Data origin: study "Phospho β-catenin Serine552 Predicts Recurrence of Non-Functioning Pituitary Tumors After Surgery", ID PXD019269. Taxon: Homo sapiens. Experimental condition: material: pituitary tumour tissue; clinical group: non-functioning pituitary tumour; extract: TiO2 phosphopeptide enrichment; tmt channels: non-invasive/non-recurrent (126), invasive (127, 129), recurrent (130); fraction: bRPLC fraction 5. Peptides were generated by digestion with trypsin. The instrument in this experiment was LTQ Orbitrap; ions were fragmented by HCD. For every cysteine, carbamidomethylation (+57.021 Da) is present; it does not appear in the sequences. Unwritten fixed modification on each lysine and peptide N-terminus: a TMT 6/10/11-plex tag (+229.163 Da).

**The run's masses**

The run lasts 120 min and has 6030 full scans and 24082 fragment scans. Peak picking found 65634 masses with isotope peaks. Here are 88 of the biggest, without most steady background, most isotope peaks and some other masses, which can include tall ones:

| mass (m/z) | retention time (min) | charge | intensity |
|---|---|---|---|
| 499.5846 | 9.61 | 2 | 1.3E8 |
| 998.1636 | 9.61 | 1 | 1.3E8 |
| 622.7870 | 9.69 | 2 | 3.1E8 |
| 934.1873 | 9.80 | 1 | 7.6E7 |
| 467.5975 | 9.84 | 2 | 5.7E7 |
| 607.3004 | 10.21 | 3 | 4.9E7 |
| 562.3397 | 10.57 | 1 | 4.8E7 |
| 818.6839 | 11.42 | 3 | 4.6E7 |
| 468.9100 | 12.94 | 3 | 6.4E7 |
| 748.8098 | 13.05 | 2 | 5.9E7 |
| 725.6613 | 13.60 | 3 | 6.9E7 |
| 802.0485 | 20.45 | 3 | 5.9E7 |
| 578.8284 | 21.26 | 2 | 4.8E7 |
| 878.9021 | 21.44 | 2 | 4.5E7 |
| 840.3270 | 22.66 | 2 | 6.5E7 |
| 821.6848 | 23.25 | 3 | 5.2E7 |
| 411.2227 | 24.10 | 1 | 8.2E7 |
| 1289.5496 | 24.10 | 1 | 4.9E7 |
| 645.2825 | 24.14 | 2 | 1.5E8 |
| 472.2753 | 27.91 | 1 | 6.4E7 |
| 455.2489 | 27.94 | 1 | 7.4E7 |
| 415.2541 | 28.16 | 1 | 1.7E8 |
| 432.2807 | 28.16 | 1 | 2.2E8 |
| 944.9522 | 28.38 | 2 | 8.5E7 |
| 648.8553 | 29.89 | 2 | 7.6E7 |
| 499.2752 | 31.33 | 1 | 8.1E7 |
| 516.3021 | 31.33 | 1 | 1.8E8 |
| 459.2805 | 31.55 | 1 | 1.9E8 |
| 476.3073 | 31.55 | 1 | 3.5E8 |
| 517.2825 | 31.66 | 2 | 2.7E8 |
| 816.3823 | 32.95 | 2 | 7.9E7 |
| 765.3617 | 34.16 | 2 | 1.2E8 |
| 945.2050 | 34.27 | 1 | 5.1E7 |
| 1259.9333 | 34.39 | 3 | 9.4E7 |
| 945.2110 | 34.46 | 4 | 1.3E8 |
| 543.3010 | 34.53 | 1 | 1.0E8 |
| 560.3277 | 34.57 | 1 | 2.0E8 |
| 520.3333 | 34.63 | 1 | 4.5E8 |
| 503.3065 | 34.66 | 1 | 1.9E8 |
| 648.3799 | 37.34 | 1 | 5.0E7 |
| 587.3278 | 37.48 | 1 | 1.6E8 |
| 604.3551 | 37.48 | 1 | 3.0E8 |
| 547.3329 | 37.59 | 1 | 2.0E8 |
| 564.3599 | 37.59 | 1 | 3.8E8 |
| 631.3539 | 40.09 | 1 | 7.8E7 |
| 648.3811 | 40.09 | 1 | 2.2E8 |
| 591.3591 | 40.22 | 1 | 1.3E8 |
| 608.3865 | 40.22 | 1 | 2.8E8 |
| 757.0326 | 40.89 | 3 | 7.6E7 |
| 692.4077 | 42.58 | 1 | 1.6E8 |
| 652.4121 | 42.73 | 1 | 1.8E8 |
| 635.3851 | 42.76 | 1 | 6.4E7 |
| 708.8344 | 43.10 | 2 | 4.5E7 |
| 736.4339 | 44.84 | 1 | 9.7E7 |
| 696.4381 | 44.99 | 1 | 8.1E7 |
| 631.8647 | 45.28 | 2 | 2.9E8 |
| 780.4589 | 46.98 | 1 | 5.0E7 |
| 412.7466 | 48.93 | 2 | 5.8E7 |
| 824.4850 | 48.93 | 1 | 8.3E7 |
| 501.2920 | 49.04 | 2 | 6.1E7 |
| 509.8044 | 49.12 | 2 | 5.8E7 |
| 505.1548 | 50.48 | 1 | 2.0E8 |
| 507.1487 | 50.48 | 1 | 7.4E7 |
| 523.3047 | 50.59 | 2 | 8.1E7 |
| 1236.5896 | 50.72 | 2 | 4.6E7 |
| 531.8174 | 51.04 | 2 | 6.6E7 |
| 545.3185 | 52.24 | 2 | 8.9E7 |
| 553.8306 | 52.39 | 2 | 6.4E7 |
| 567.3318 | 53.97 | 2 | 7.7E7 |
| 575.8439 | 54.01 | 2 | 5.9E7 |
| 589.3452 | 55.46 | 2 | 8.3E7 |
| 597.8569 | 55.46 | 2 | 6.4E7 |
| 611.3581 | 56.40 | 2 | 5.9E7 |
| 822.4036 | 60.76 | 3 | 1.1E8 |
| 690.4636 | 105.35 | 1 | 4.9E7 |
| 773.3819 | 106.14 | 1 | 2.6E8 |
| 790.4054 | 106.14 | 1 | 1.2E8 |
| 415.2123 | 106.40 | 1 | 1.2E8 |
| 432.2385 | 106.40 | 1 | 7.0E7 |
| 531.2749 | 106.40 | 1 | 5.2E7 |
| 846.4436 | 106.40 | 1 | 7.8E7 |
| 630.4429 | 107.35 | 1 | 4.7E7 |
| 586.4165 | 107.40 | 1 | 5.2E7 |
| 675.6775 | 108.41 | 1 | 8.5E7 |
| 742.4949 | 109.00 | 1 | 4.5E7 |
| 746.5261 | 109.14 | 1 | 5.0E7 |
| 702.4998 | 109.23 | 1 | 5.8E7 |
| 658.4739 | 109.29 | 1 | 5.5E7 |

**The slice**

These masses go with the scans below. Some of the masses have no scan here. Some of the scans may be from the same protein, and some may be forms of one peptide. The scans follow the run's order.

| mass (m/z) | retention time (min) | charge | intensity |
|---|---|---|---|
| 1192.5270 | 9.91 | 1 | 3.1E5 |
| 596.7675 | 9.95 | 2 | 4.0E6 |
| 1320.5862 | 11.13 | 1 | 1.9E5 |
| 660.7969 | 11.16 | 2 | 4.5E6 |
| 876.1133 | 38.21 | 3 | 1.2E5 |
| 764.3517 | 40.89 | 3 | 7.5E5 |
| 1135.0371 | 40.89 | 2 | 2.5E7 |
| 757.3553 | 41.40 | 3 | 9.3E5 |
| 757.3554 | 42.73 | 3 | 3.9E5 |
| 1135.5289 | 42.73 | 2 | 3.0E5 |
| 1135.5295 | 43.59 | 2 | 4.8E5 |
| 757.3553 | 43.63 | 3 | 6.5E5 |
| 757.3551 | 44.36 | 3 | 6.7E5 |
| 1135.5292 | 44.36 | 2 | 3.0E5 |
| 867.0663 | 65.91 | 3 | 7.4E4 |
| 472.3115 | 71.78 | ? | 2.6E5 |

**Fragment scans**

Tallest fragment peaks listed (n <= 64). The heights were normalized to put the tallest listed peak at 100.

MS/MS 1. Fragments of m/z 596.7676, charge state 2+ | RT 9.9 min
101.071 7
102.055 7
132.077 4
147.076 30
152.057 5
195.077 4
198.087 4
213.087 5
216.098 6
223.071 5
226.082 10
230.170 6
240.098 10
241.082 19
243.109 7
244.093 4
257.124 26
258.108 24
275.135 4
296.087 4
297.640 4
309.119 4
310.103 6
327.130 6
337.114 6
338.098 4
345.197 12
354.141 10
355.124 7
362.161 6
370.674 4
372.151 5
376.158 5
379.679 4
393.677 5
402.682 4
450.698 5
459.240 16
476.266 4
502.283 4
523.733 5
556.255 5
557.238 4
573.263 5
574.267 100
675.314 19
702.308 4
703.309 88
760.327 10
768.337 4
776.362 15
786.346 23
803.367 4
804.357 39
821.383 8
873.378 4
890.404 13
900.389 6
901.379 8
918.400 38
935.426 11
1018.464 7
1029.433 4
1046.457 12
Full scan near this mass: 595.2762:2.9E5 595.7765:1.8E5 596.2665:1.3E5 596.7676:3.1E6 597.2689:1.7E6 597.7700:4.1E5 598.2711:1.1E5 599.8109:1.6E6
Labelled peaks: y1 +Q at 147.076 | y2 +Q at 275.135 | b1 +D at 345.197 | b2 +N at 459.240 | b3 +D at 574.267 | b4 +E at 703.309 | b5 +T at 804.357 | b6 +N at 918.400 | b7 +Q at 1046.457 | y2-H2O at 257.124 | y2-NH3 at 258.108 | y3-NH3 at 372.151 | b3-H2O at 556.255 | b3-NH3 at 557.238 | b5-H2O at 786.346 | b6-H2O at 900.389 | b6-NH3 at 901.379 | b7-NH3 at 1029.433 | a4 at 675.314 | a5 at 776.362 | a6 at 890.404 | a7 at 1018.464 | int TN-H2O at 198.087 | int TN at 216.098 | int NQ at 243.109 | immonium Q at 101.071 | immonium E at 102.055 | whole tag at 230.170
Peptide candidates:
#1 DNDETNQQ, probability 99%
Protein: Ubiquitin carboxyl-terminal hydrolase 39 (USP39, Q53GS9)

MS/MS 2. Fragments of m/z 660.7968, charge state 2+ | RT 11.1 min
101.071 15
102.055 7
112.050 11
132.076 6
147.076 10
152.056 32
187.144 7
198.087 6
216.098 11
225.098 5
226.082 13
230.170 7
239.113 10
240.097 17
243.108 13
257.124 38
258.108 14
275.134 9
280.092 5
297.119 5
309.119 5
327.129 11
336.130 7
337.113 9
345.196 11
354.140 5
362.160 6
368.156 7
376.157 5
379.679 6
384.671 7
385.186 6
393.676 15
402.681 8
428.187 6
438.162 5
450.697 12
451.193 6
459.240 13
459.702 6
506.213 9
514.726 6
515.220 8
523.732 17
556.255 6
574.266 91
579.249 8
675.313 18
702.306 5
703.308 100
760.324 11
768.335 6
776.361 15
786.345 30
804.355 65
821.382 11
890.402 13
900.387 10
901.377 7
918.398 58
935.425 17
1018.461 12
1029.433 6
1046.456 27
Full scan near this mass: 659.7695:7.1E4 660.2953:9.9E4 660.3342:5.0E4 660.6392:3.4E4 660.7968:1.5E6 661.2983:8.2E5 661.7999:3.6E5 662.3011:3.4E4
Relative to scan 1, this peptide measures about 128.06 Da heavier. Recurring here: scan 1's b1, b2, b3, b4, b5, b6 and b7. Moved by the same mass: scan 1's y1 to 275.134 (y3 here).
Labelled peaks: y2 +GA at 147.076 | y3 +Q at 275.134 | b1 +D at 345.196 | b2 +N at 459.240 | b3 +D at 574.266 | b4 +E at 703.308 | b5 +T at 804.355 | b6 +N at 918.398 | b7 +Q at 1046.456 | y3-H2O at 257.124 | y3-NH3 at 258.108 | b3-H2O at 556.255 | b5-H2O at 786.345 | b6-H2O at 900.387 | b6-NH3 at 901.377 | b7-NH3 at 1029.433 | a4 at 675.313 | a5 at 776.361 | a6 at 890.402 | a7 at 1018.461 | int TN-H2O at 198.087 | int TN at 216.098 | int NQ at 243.108 | int NQQG at 428.187 | immonium Q at 101.071 | immonium E at 102.055 | whole tag at 230.170
Peptide candidates:
#1 DNDETNQQGA, probability 99%
Protein: Ubiquitin carboxyl-terminal hydrolase 39 (USP39, Q53GS9)

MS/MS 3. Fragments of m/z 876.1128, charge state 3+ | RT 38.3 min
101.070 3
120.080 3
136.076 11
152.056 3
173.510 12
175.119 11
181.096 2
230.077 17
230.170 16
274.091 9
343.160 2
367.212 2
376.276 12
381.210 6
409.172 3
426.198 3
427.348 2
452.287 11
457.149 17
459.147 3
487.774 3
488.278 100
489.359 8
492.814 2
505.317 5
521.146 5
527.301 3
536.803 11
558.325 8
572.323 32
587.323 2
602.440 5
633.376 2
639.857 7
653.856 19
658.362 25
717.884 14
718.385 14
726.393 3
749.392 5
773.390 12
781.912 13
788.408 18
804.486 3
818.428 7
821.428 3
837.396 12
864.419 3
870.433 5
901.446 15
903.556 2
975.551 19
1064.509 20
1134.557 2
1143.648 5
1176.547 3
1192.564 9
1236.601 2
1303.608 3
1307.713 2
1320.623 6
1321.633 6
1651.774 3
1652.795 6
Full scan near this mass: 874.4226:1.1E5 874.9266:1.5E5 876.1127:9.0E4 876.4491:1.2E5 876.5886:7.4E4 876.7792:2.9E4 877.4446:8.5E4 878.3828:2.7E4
Labelled peaks: y1 +R at 175.119 | y5 at 587.323 | y6 +A at 658.362 | y7 +D at 773.390 | y8 +Q at 901.446 | y9 +Y at 1064.509 | y10 +Q at 1192.564 | y11 +Q at 1320.623 | y14 +PAY at 1651.774 | b5 at 975.551 | b5++ at 488.278 | b6++ +P at 536.803 | b7 +A at 1143.648 | b7++ at 572.323 | b8++ +Y at 653.856 | b9++ +Q at 717.884 | b10++ +Q at 781.912 | y11-NH3 at 1303.608 | precursor-NH3+++ at 870.433 | immonium Q at 101.070 | immonium Y at 136.076 | whole tag at 230.170 | b9++ 13C at 718.385 | y11 13C at 1321.633
Peptide candidates:
#1 KGESDPAYQQYQDAANNLR, probability 99%
Protein: Protein disulfide-isomerase A4 (PDIA4, P13667)

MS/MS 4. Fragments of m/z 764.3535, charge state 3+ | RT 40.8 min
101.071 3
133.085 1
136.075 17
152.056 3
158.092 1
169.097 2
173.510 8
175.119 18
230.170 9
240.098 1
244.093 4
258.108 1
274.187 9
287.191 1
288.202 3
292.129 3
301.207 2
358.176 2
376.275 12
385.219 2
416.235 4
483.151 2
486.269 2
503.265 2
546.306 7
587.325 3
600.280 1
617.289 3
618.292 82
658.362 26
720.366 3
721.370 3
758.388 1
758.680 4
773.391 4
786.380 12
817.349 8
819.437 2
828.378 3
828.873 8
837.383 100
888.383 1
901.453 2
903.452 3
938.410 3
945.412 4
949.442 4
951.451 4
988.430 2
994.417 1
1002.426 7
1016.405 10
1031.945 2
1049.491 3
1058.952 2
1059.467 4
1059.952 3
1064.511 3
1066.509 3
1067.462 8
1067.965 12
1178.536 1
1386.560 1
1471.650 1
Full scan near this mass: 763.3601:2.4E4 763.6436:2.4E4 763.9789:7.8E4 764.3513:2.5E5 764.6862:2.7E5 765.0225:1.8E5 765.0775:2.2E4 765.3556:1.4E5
Labelled peaks: nothing assigned
Peptide candidates: unidentified

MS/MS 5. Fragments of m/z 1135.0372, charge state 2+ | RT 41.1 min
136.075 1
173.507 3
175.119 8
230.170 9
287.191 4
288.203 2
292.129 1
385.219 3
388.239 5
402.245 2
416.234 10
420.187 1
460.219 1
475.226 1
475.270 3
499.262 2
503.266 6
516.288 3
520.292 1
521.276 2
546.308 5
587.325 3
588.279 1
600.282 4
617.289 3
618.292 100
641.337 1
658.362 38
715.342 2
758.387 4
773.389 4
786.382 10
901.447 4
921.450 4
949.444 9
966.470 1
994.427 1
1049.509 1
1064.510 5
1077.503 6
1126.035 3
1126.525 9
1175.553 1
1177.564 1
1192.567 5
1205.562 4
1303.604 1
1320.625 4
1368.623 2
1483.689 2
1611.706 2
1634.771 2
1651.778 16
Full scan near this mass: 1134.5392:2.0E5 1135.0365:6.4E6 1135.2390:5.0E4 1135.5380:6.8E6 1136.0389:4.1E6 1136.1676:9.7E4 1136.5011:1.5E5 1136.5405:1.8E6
Relative to scan 3, the neutral mass is about 357.26 Da lighter. Recurring here: scan 3's y5, y6, y7, y8, y9, y10, y11 and y14. Moved by the same mass: scan 3's b5 to 618.292 (b4 here), b7 to 786.382 (b6 here).
Labelled peaks: y1 +R at 175.119 | y2 +L at 288.203 | y3 +N at 402.245 | y4 +N at 516.288 | y5 +A at 587.325 | y6 +A at 658.362 | y7 +D at 773.389 | y8 +Q at 901.447 | y9 +Y at 1064.510 | y10 +Q at 1192.567 | y11 +Q at 1320.625 | y12 +Y at 1483.689 | y14 +PA at 1651.778 | b1 +G at 287.191 | b2 +E at 416.234 | b3 +S at 503.266 | b4 +D at 618.292 | b5 +P at 715.342 | b6 +A at 786.382 | b7 +Y at 949.444 | b8 +Q at 1077.503 | b9 +Q at 1205.562 | b10 +Y at 1368.623 | b12 +QD at 1611.706 | y3-NH3 at 385.219 | y4-NH3 at 499.262 | y6-NH3 at 641.337 | y10-NH3++ at 588.279 | y11-NH3 at 1303.604 | b4-H2O at 600.282 | a2 at 388.239 | a3 at 475.270 | a6 at 758.387 | a7 at 921.450 | a8 at 1049.509 | a9 at 1177.564 | precursor-H2O++ at 1126.035 | precursor-NH3++ at 1126.525 | int YQ at 292.129 | int YQQ at 420.187 | int PAYQ at 460.219 | immonium Y at 136.075 | whole tag at 230.170
Peptide candidates:
#1 GESDPAYQQYQDAANNLR, probability 99%
Protein: Protein disulfide-isomerase A4 (PDIA4, P13667)

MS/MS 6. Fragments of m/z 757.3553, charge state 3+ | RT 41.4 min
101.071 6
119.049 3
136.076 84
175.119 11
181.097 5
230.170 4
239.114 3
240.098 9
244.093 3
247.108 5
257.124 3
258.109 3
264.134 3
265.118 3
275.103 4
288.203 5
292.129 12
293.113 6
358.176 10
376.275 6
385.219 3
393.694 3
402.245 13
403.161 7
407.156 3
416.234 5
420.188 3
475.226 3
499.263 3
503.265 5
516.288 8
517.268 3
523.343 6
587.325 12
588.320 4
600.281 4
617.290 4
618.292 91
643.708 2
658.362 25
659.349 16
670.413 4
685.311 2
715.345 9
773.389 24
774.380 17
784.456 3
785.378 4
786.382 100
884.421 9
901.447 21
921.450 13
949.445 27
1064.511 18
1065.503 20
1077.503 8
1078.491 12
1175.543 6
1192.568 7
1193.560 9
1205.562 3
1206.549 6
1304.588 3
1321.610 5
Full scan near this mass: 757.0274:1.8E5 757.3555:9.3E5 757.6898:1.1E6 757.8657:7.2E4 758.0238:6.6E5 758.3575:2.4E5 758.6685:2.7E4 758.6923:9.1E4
Compared with scan 5, this peptide measures about 0.98 Da heavier. Shared peaks include that scan's y2, y3, y4, y5, y6, y7, y8 and y9. Shifted by that mass: that scan's b9 to 1206.549, y10 to 1193.560, y11 to 1321.610.
Labelled peaks: y1 +R at 175.119 | y2 +L at 288.203 | y3 +N at 402.245 | y4 +N at 516.288 | y5 +A at 587.325 | y6 +A at 658.362 | y7 +D at 773.389 | y8 +Q at 901.447 | y9 +Y at 1064.511 | y10 +Q[Deamidated] at 1193.560 | y11 +Q at 1321.610 | b2 +GE at 416.234 | b3 +S at 503.265 | b4 +D at 618.292 | b5 +P at 715.345 | b6 +A at 786.382 | b7 +Y at 949.445 | b8 +Q at 1077.503 | b9 +Q[Deamidated] at 1206.549 | y3-NH3 at 385.219 | y4-NH3 at 499.263 | y8-NH3 at 884.421 | y10-H2O at 1175.543 | y11-NH3 at 1304.588 | b4-H2O at 600.281 | a7 at 921.450 | int QD at 244.093 | int AAN at 257.124 | int QQ[Deamidated] at 258.109 | int YQ-CO at 264.134 | int Q[Deamidated]Y-CO at 265.118 | int YQ at 292.129 | int Q[Deamidated]Y at 293.113 | int YQD at 407.156 | immonium Q at 101.071 | immonium Y at 136.076 | whole tag at 230.170
Peptide candidates:
#1 GESDPAYQQ[Deamidated]YQDAANNLR, probability 50%
#2 GESDPAYQ[Deamidated]QYQDAANNLR, probability 45%
Protein: Protein disulfide-isomerase A4 (PDIA4, P13667)

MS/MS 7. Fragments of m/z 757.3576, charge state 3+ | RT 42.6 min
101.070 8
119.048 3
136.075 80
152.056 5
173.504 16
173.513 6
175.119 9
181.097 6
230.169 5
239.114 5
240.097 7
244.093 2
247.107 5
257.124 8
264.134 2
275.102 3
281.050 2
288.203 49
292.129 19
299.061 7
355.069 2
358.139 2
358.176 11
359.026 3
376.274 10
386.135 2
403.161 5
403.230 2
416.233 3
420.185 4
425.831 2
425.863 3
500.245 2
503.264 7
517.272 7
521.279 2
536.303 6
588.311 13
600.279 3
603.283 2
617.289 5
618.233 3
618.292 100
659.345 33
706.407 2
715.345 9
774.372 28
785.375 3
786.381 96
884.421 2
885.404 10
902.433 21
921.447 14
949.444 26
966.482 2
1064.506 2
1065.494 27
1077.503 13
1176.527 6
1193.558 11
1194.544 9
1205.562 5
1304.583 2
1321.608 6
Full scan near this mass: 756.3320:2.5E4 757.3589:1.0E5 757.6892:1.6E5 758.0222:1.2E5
Compared with scan 5, the neutral mass is about 0.99 Da heavier. The peaks in common include scan 5's b4, b5, b6, b7, b8, b9, y1 and y2. Moved by the same mass: that scan's y3 to 403.230, y4 to 517.272, y5 to 588.311, y6 to 659.345, y7 to 774.372.
Labelled peaks: y1 +R at 175.119 | y2 +L at 288.203 | y3 +N[Deamidated] at 403.230 | y4 +N at 517.272 | y5 +A at 588.311 | y6 +A at 659.345 | y7 +D at 774.372 | y8 +Q at 902.433 | y9 +Y at 1065.494 | y10 +Q at 1193.558 | y11 +Q at 1321.608 | b2 +GE at 416.233 | b3 +S at 503.264 | b4 +D at 618.292 | b5 +P at 715.345 | b6 +A at 786.381 | b7 +Y at 949.444 | b8 +Q at 1077.503 | b9 +Q at 1205.562 | y4-NH3 at 500.245 | y8-H2O at 884.421 | y8-NH3 at 885.404 | y10-NH3 at 1176.527 | y11-NH3 at 1304.583 | b4-H2O at 600.279 | a7 at 921.447 | int QD at 244.093 | int QQ at 257.124 | int YQ-CO at 264.134 | int YQ at 292.129 | int YQQ at 420.185 | immonium Q at 101.070 | immonium Y at 136.075 | whole tag at 230.169
Peptide candidates:
#1 GESDPAYQQYQDAANN[Deamidated]LR, probability 99%
Protein: Protein disulfide-isomerase A4 (PDIA4, P13667)

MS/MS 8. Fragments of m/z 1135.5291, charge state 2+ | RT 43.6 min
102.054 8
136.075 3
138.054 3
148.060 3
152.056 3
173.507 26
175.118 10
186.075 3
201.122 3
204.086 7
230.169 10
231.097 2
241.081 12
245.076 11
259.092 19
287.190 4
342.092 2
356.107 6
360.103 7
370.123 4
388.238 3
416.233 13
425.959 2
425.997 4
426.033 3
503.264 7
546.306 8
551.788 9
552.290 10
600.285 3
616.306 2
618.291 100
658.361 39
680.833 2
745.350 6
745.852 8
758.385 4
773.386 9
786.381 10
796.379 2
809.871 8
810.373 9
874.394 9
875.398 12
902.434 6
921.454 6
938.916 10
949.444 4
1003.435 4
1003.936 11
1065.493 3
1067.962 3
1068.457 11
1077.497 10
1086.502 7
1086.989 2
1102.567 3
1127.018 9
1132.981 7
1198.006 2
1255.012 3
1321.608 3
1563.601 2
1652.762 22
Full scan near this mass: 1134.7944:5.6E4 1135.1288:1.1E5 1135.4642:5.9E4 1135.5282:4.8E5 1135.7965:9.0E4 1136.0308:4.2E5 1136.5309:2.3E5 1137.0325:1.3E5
The same neutral mass as scan 7, in a different charge state. A modification may sit on another residue here, which would move the fragments between the two sites. The peaks in common include that scan's b4, b6, b7, b8, y1, y8, y9 and y11.
Labelled peaks: y1 +R at 175.118 | y6 at 658.361 | y7 +D at 773.386 | y8 +Q[Deamidated] at 902.434 | y9 +Y at 1065.493 | y11 +QQ at 1321.608 | y14 +PAY at 1652.762 | b1 +G at 287.190 | b2 +E at 416.233 | b3 +S at 503.264 | b4 +D at 618.291 | b6 +PA at 786.381 | b7 +Y at 949.444 | b8 +Q at 1077.497 | y15-H2O++ at 875.398 | b4-H2O at 600.285 | a2 at 388.238 | a6 at 758.385 | a7 at 921.454 | precursor-NH3++ at 1127.018 | int Q[Deamidated]D at 245.076 | immonium E at 102.054 | immonium Y at 136.075 | whole tag at 230.169
Peptide candidates:
#1 GESDPAYQQYQ[Deamidated]DAANNLR, probability 98%
Protein: Protein disulfide-isomerase A4 (PDIA4, P13667)

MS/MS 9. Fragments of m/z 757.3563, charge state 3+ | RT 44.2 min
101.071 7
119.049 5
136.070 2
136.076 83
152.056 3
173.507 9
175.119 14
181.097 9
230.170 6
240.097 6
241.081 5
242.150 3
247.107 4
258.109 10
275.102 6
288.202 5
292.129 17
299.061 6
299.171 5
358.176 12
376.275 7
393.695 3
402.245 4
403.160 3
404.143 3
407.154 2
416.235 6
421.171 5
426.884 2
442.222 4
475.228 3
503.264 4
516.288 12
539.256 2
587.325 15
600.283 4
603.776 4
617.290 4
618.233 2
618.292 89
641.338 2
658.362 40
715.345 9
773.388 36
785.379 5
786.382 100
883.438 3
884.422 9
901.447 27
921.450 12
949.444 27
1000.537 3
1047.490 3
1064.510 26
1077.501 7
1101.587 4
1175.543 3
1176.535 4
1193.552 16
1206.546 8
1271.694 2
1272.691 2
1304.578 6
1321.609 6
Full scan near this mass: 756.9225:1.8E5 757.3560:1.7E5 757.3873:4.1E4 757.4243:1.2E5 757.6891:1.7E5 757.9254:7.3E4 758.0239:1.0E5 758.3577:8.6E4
The same neutral mass as scan 8, at another charge. A modification may sit on another residue here, which would move the fragments between the two sites. Recurring here: that scan's b4, b6, b7, b8, y1, y6, y7 and y11.
Labelled peaks: y1 +R at 175.119 | y2 +L at 288.202 | y3 +N at 402.245 | y4 +N at 516.288 | y5 +A at 587.325 | y6 +A at 658.362 | y7 +D at 773.388 | y8 +Q at 901.447 | y9 +Y at 1064.510 | y10 +Q[Deamidated] at 1193.552 | y11 +Q at 1321.609 | b2 +GE at 416.235 | b3 +S at 503.264 | b4 +D at 618.292 | b5 +P at 715.345 | b6 +A at 786.382 | b7 +Y at 949.444 | b8 +Q at 1077.501 | b9 +Q[Deamidated] at 1206.546 | y6-NH3 at 641.338 | y8-H2O at 883.438 | y8-NH3 at 884.422 | y8-H2O++ at 442.222 | y9-NH3 at 1047.490 | y10-H2O at 1175.543 | y10-NH3 at 1176.535 | y11-NH3 at 1304.578 | b4-H2O at 600.283 | a7 at 921.450 | int QQ[Deamidated] at 258.109 | int YQ at 292.129 | int YQD at 407.154 | int YQQ[Deamidated] at 421.171 | immonium Q at 101.071 | immonium Y at 136.076 | whole tag at 230.170
Peptide candidates:
#1 GESDPAYQQ[Deamidated]YQDAANNLR, probability 99%
Protein: Protein disulfide-isomerase A4 (PDIA4, P13667)

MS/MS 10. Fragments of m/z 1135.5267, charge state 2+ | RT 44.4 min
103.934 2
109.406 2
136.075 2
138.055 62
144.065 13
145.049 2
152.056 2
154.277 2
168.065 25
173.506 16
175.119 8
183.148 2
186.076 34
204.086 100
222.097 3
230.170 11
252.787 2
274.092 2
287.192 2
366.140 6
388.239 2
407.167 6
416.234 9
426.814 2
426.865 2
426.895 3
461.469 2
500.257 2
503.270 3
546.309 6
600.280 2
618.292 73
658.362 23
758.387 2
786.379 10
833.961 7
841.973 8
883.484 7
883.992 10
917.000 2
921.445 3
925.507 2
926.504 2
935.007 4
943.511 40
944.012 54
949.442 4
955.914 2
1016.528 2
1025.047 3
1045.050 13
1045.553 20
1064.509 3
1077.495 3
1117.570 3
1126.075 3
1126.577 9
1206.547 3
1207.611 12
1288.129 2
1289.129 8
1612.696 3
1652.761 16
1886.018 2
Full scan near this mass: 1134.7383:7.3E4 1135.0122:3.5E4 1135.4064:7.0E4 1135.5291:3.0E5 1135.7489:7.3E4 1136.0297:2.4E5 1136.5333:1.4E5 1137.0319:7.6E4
Same precursor as scan 8. A modification may sit on another residue here, which would move the fragments between the two sites. The peaks in common include that scan's b3, b4, b6, b7, b8, y1, y6 and y14.
Labelled peaks: y1 +R at 175.119 | y6 at 658.362 | y9 +YQD at 1064.509 | y14 at 1652.761 | b1 +G at 287.192 | b2 +E at 416.234 | b3 +S at 503.270 | b4 +D at 618.292 | b6 +PA at 786.379 | b7 +Y at 949.442 | b8 +Q at 1077.495 | b9 +Q[Deamidated] at 1206.547 | b12 +YQD at 1612.696 | b4-H2O at 600.280 | a2 at 388.239 | a6 at 758.387 | a7 at 921.445 | immonium Y at 136.075 | whole tag at 230.170
Peptide candidates:
#1 GESDPAYQQ[Deamidated]YQDAANNLR, probability 95%
#2 GESDPAYQ[Deamidated]QYQDAANNLR, probability 5%
Protein: Protein disulfide-isomerase A4 (PDIA4, P13667)

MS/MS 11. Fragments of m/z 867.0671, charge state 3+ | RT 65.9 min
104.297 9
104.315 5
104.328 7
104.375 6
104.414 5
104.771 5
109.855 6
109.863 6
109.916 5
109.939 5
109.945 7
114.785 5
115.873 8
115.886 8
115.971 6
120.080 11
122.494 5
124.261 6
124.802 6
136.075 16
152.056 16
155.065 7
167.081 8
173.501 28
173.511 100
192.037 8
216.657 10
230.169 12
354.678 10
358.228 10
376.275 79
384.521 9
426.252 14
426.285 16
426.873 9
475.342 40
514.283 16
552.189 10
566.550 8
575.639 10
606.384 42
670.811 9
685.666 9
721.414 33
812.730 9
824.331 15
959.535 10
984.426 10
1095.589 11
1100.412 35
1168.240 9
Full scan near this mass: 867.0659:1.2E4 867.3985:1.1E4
Labelled peaks: y1 +K at 376.275 | y2 +V at 475.342 | y3 +M at 606.384 | y4 +D at 721.414 | y8 at 1095.589 | b2 +GA at 358.228 | b6 at 824.331 | b8 +M[Oxidation]E at 1100.412 | b4-H3PO4 at 514.283 | immonium F at 120.080 | immonium Y at 136.075 | whole tag at 230.169
Peptide candidates:
#1 GASS[Phospho]PDM[Oxidation]EPSYGGGLFDMVK, probability 75%
#2 GAS[Phospho]SPDM[Oxidation]EPSYGGGLFDMVK, probability 15%
Protein: Auxilin (DNAJC6, O75061)

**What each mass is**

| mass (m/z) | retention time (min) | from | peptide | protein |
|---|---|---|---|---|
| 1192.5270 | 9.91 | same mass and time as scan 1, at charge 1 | DNDETNQQ | USP39 |
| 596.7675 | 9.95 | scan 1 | DNDETNQQ | USP39 |
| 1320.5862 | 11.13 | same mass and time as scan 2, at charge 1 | DNDETNQQGA | USP39 |
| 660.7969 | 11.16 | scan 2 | DNDETNQQGA | USP39 |
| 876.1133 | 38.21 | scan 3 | KGESDPAYQQYQDAANNLR | PDIA4 |
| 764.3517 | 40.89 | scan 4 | unknown | - |
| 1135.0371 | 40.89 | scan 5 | GESDPAYQQYQDAANNLR | PDIA4 |
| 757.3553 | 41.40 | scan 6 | GESDPAYQQ[Deamidated]YQDAANNLR (site uncertain) | PDIA4 |
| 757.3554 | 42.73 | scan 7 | GESDPAYQQYQDAANN[Deamidated]LR | PDIA4 |
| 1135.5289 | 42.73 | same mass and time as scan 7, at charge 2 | GESDPAYQQYQDAANN[Deamidated]LR | PDIA4 |
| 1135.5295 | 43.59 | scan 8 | GESDPAYQQYQ[Deamidated]DAANNLR | PDIA4 |
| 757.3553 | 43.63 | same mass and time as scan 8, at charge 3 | GESDPAYQQYQ[Deamidated]DAANNLR | PDIA4 |
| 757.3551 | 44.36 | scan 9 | GESDPAYQQ[Deamidated]YQDAANNLR | PDIA4 |
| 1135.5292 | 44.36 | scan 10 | GESDPAYQQ[Deamidated]YQDAANNLR (site uncertain) | PDIA4 |
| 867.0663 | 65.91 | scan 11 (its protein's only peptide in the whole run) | GASS[Phospho]PDM[Oxidation]EPSYGGGLFDMVK (site uncertain) | DNAJC6 (rests on one peptide) |
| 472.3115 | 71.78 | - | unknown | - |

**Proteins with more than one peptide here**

- Scans 1 and 2: 2 peptides of Ubiquitin carboxyl-terminal hydrolase 39 (USP39, Q53GS9). These scans cover residues 556-565 of its 565 residues.
- Scans 3, 5, 6, 7, 8, 9 and 10: 2 peptides of Protein disulfide-isomerase A4 (PDIA4, P13667). These scans cover residues 313-331 of its 645 residues.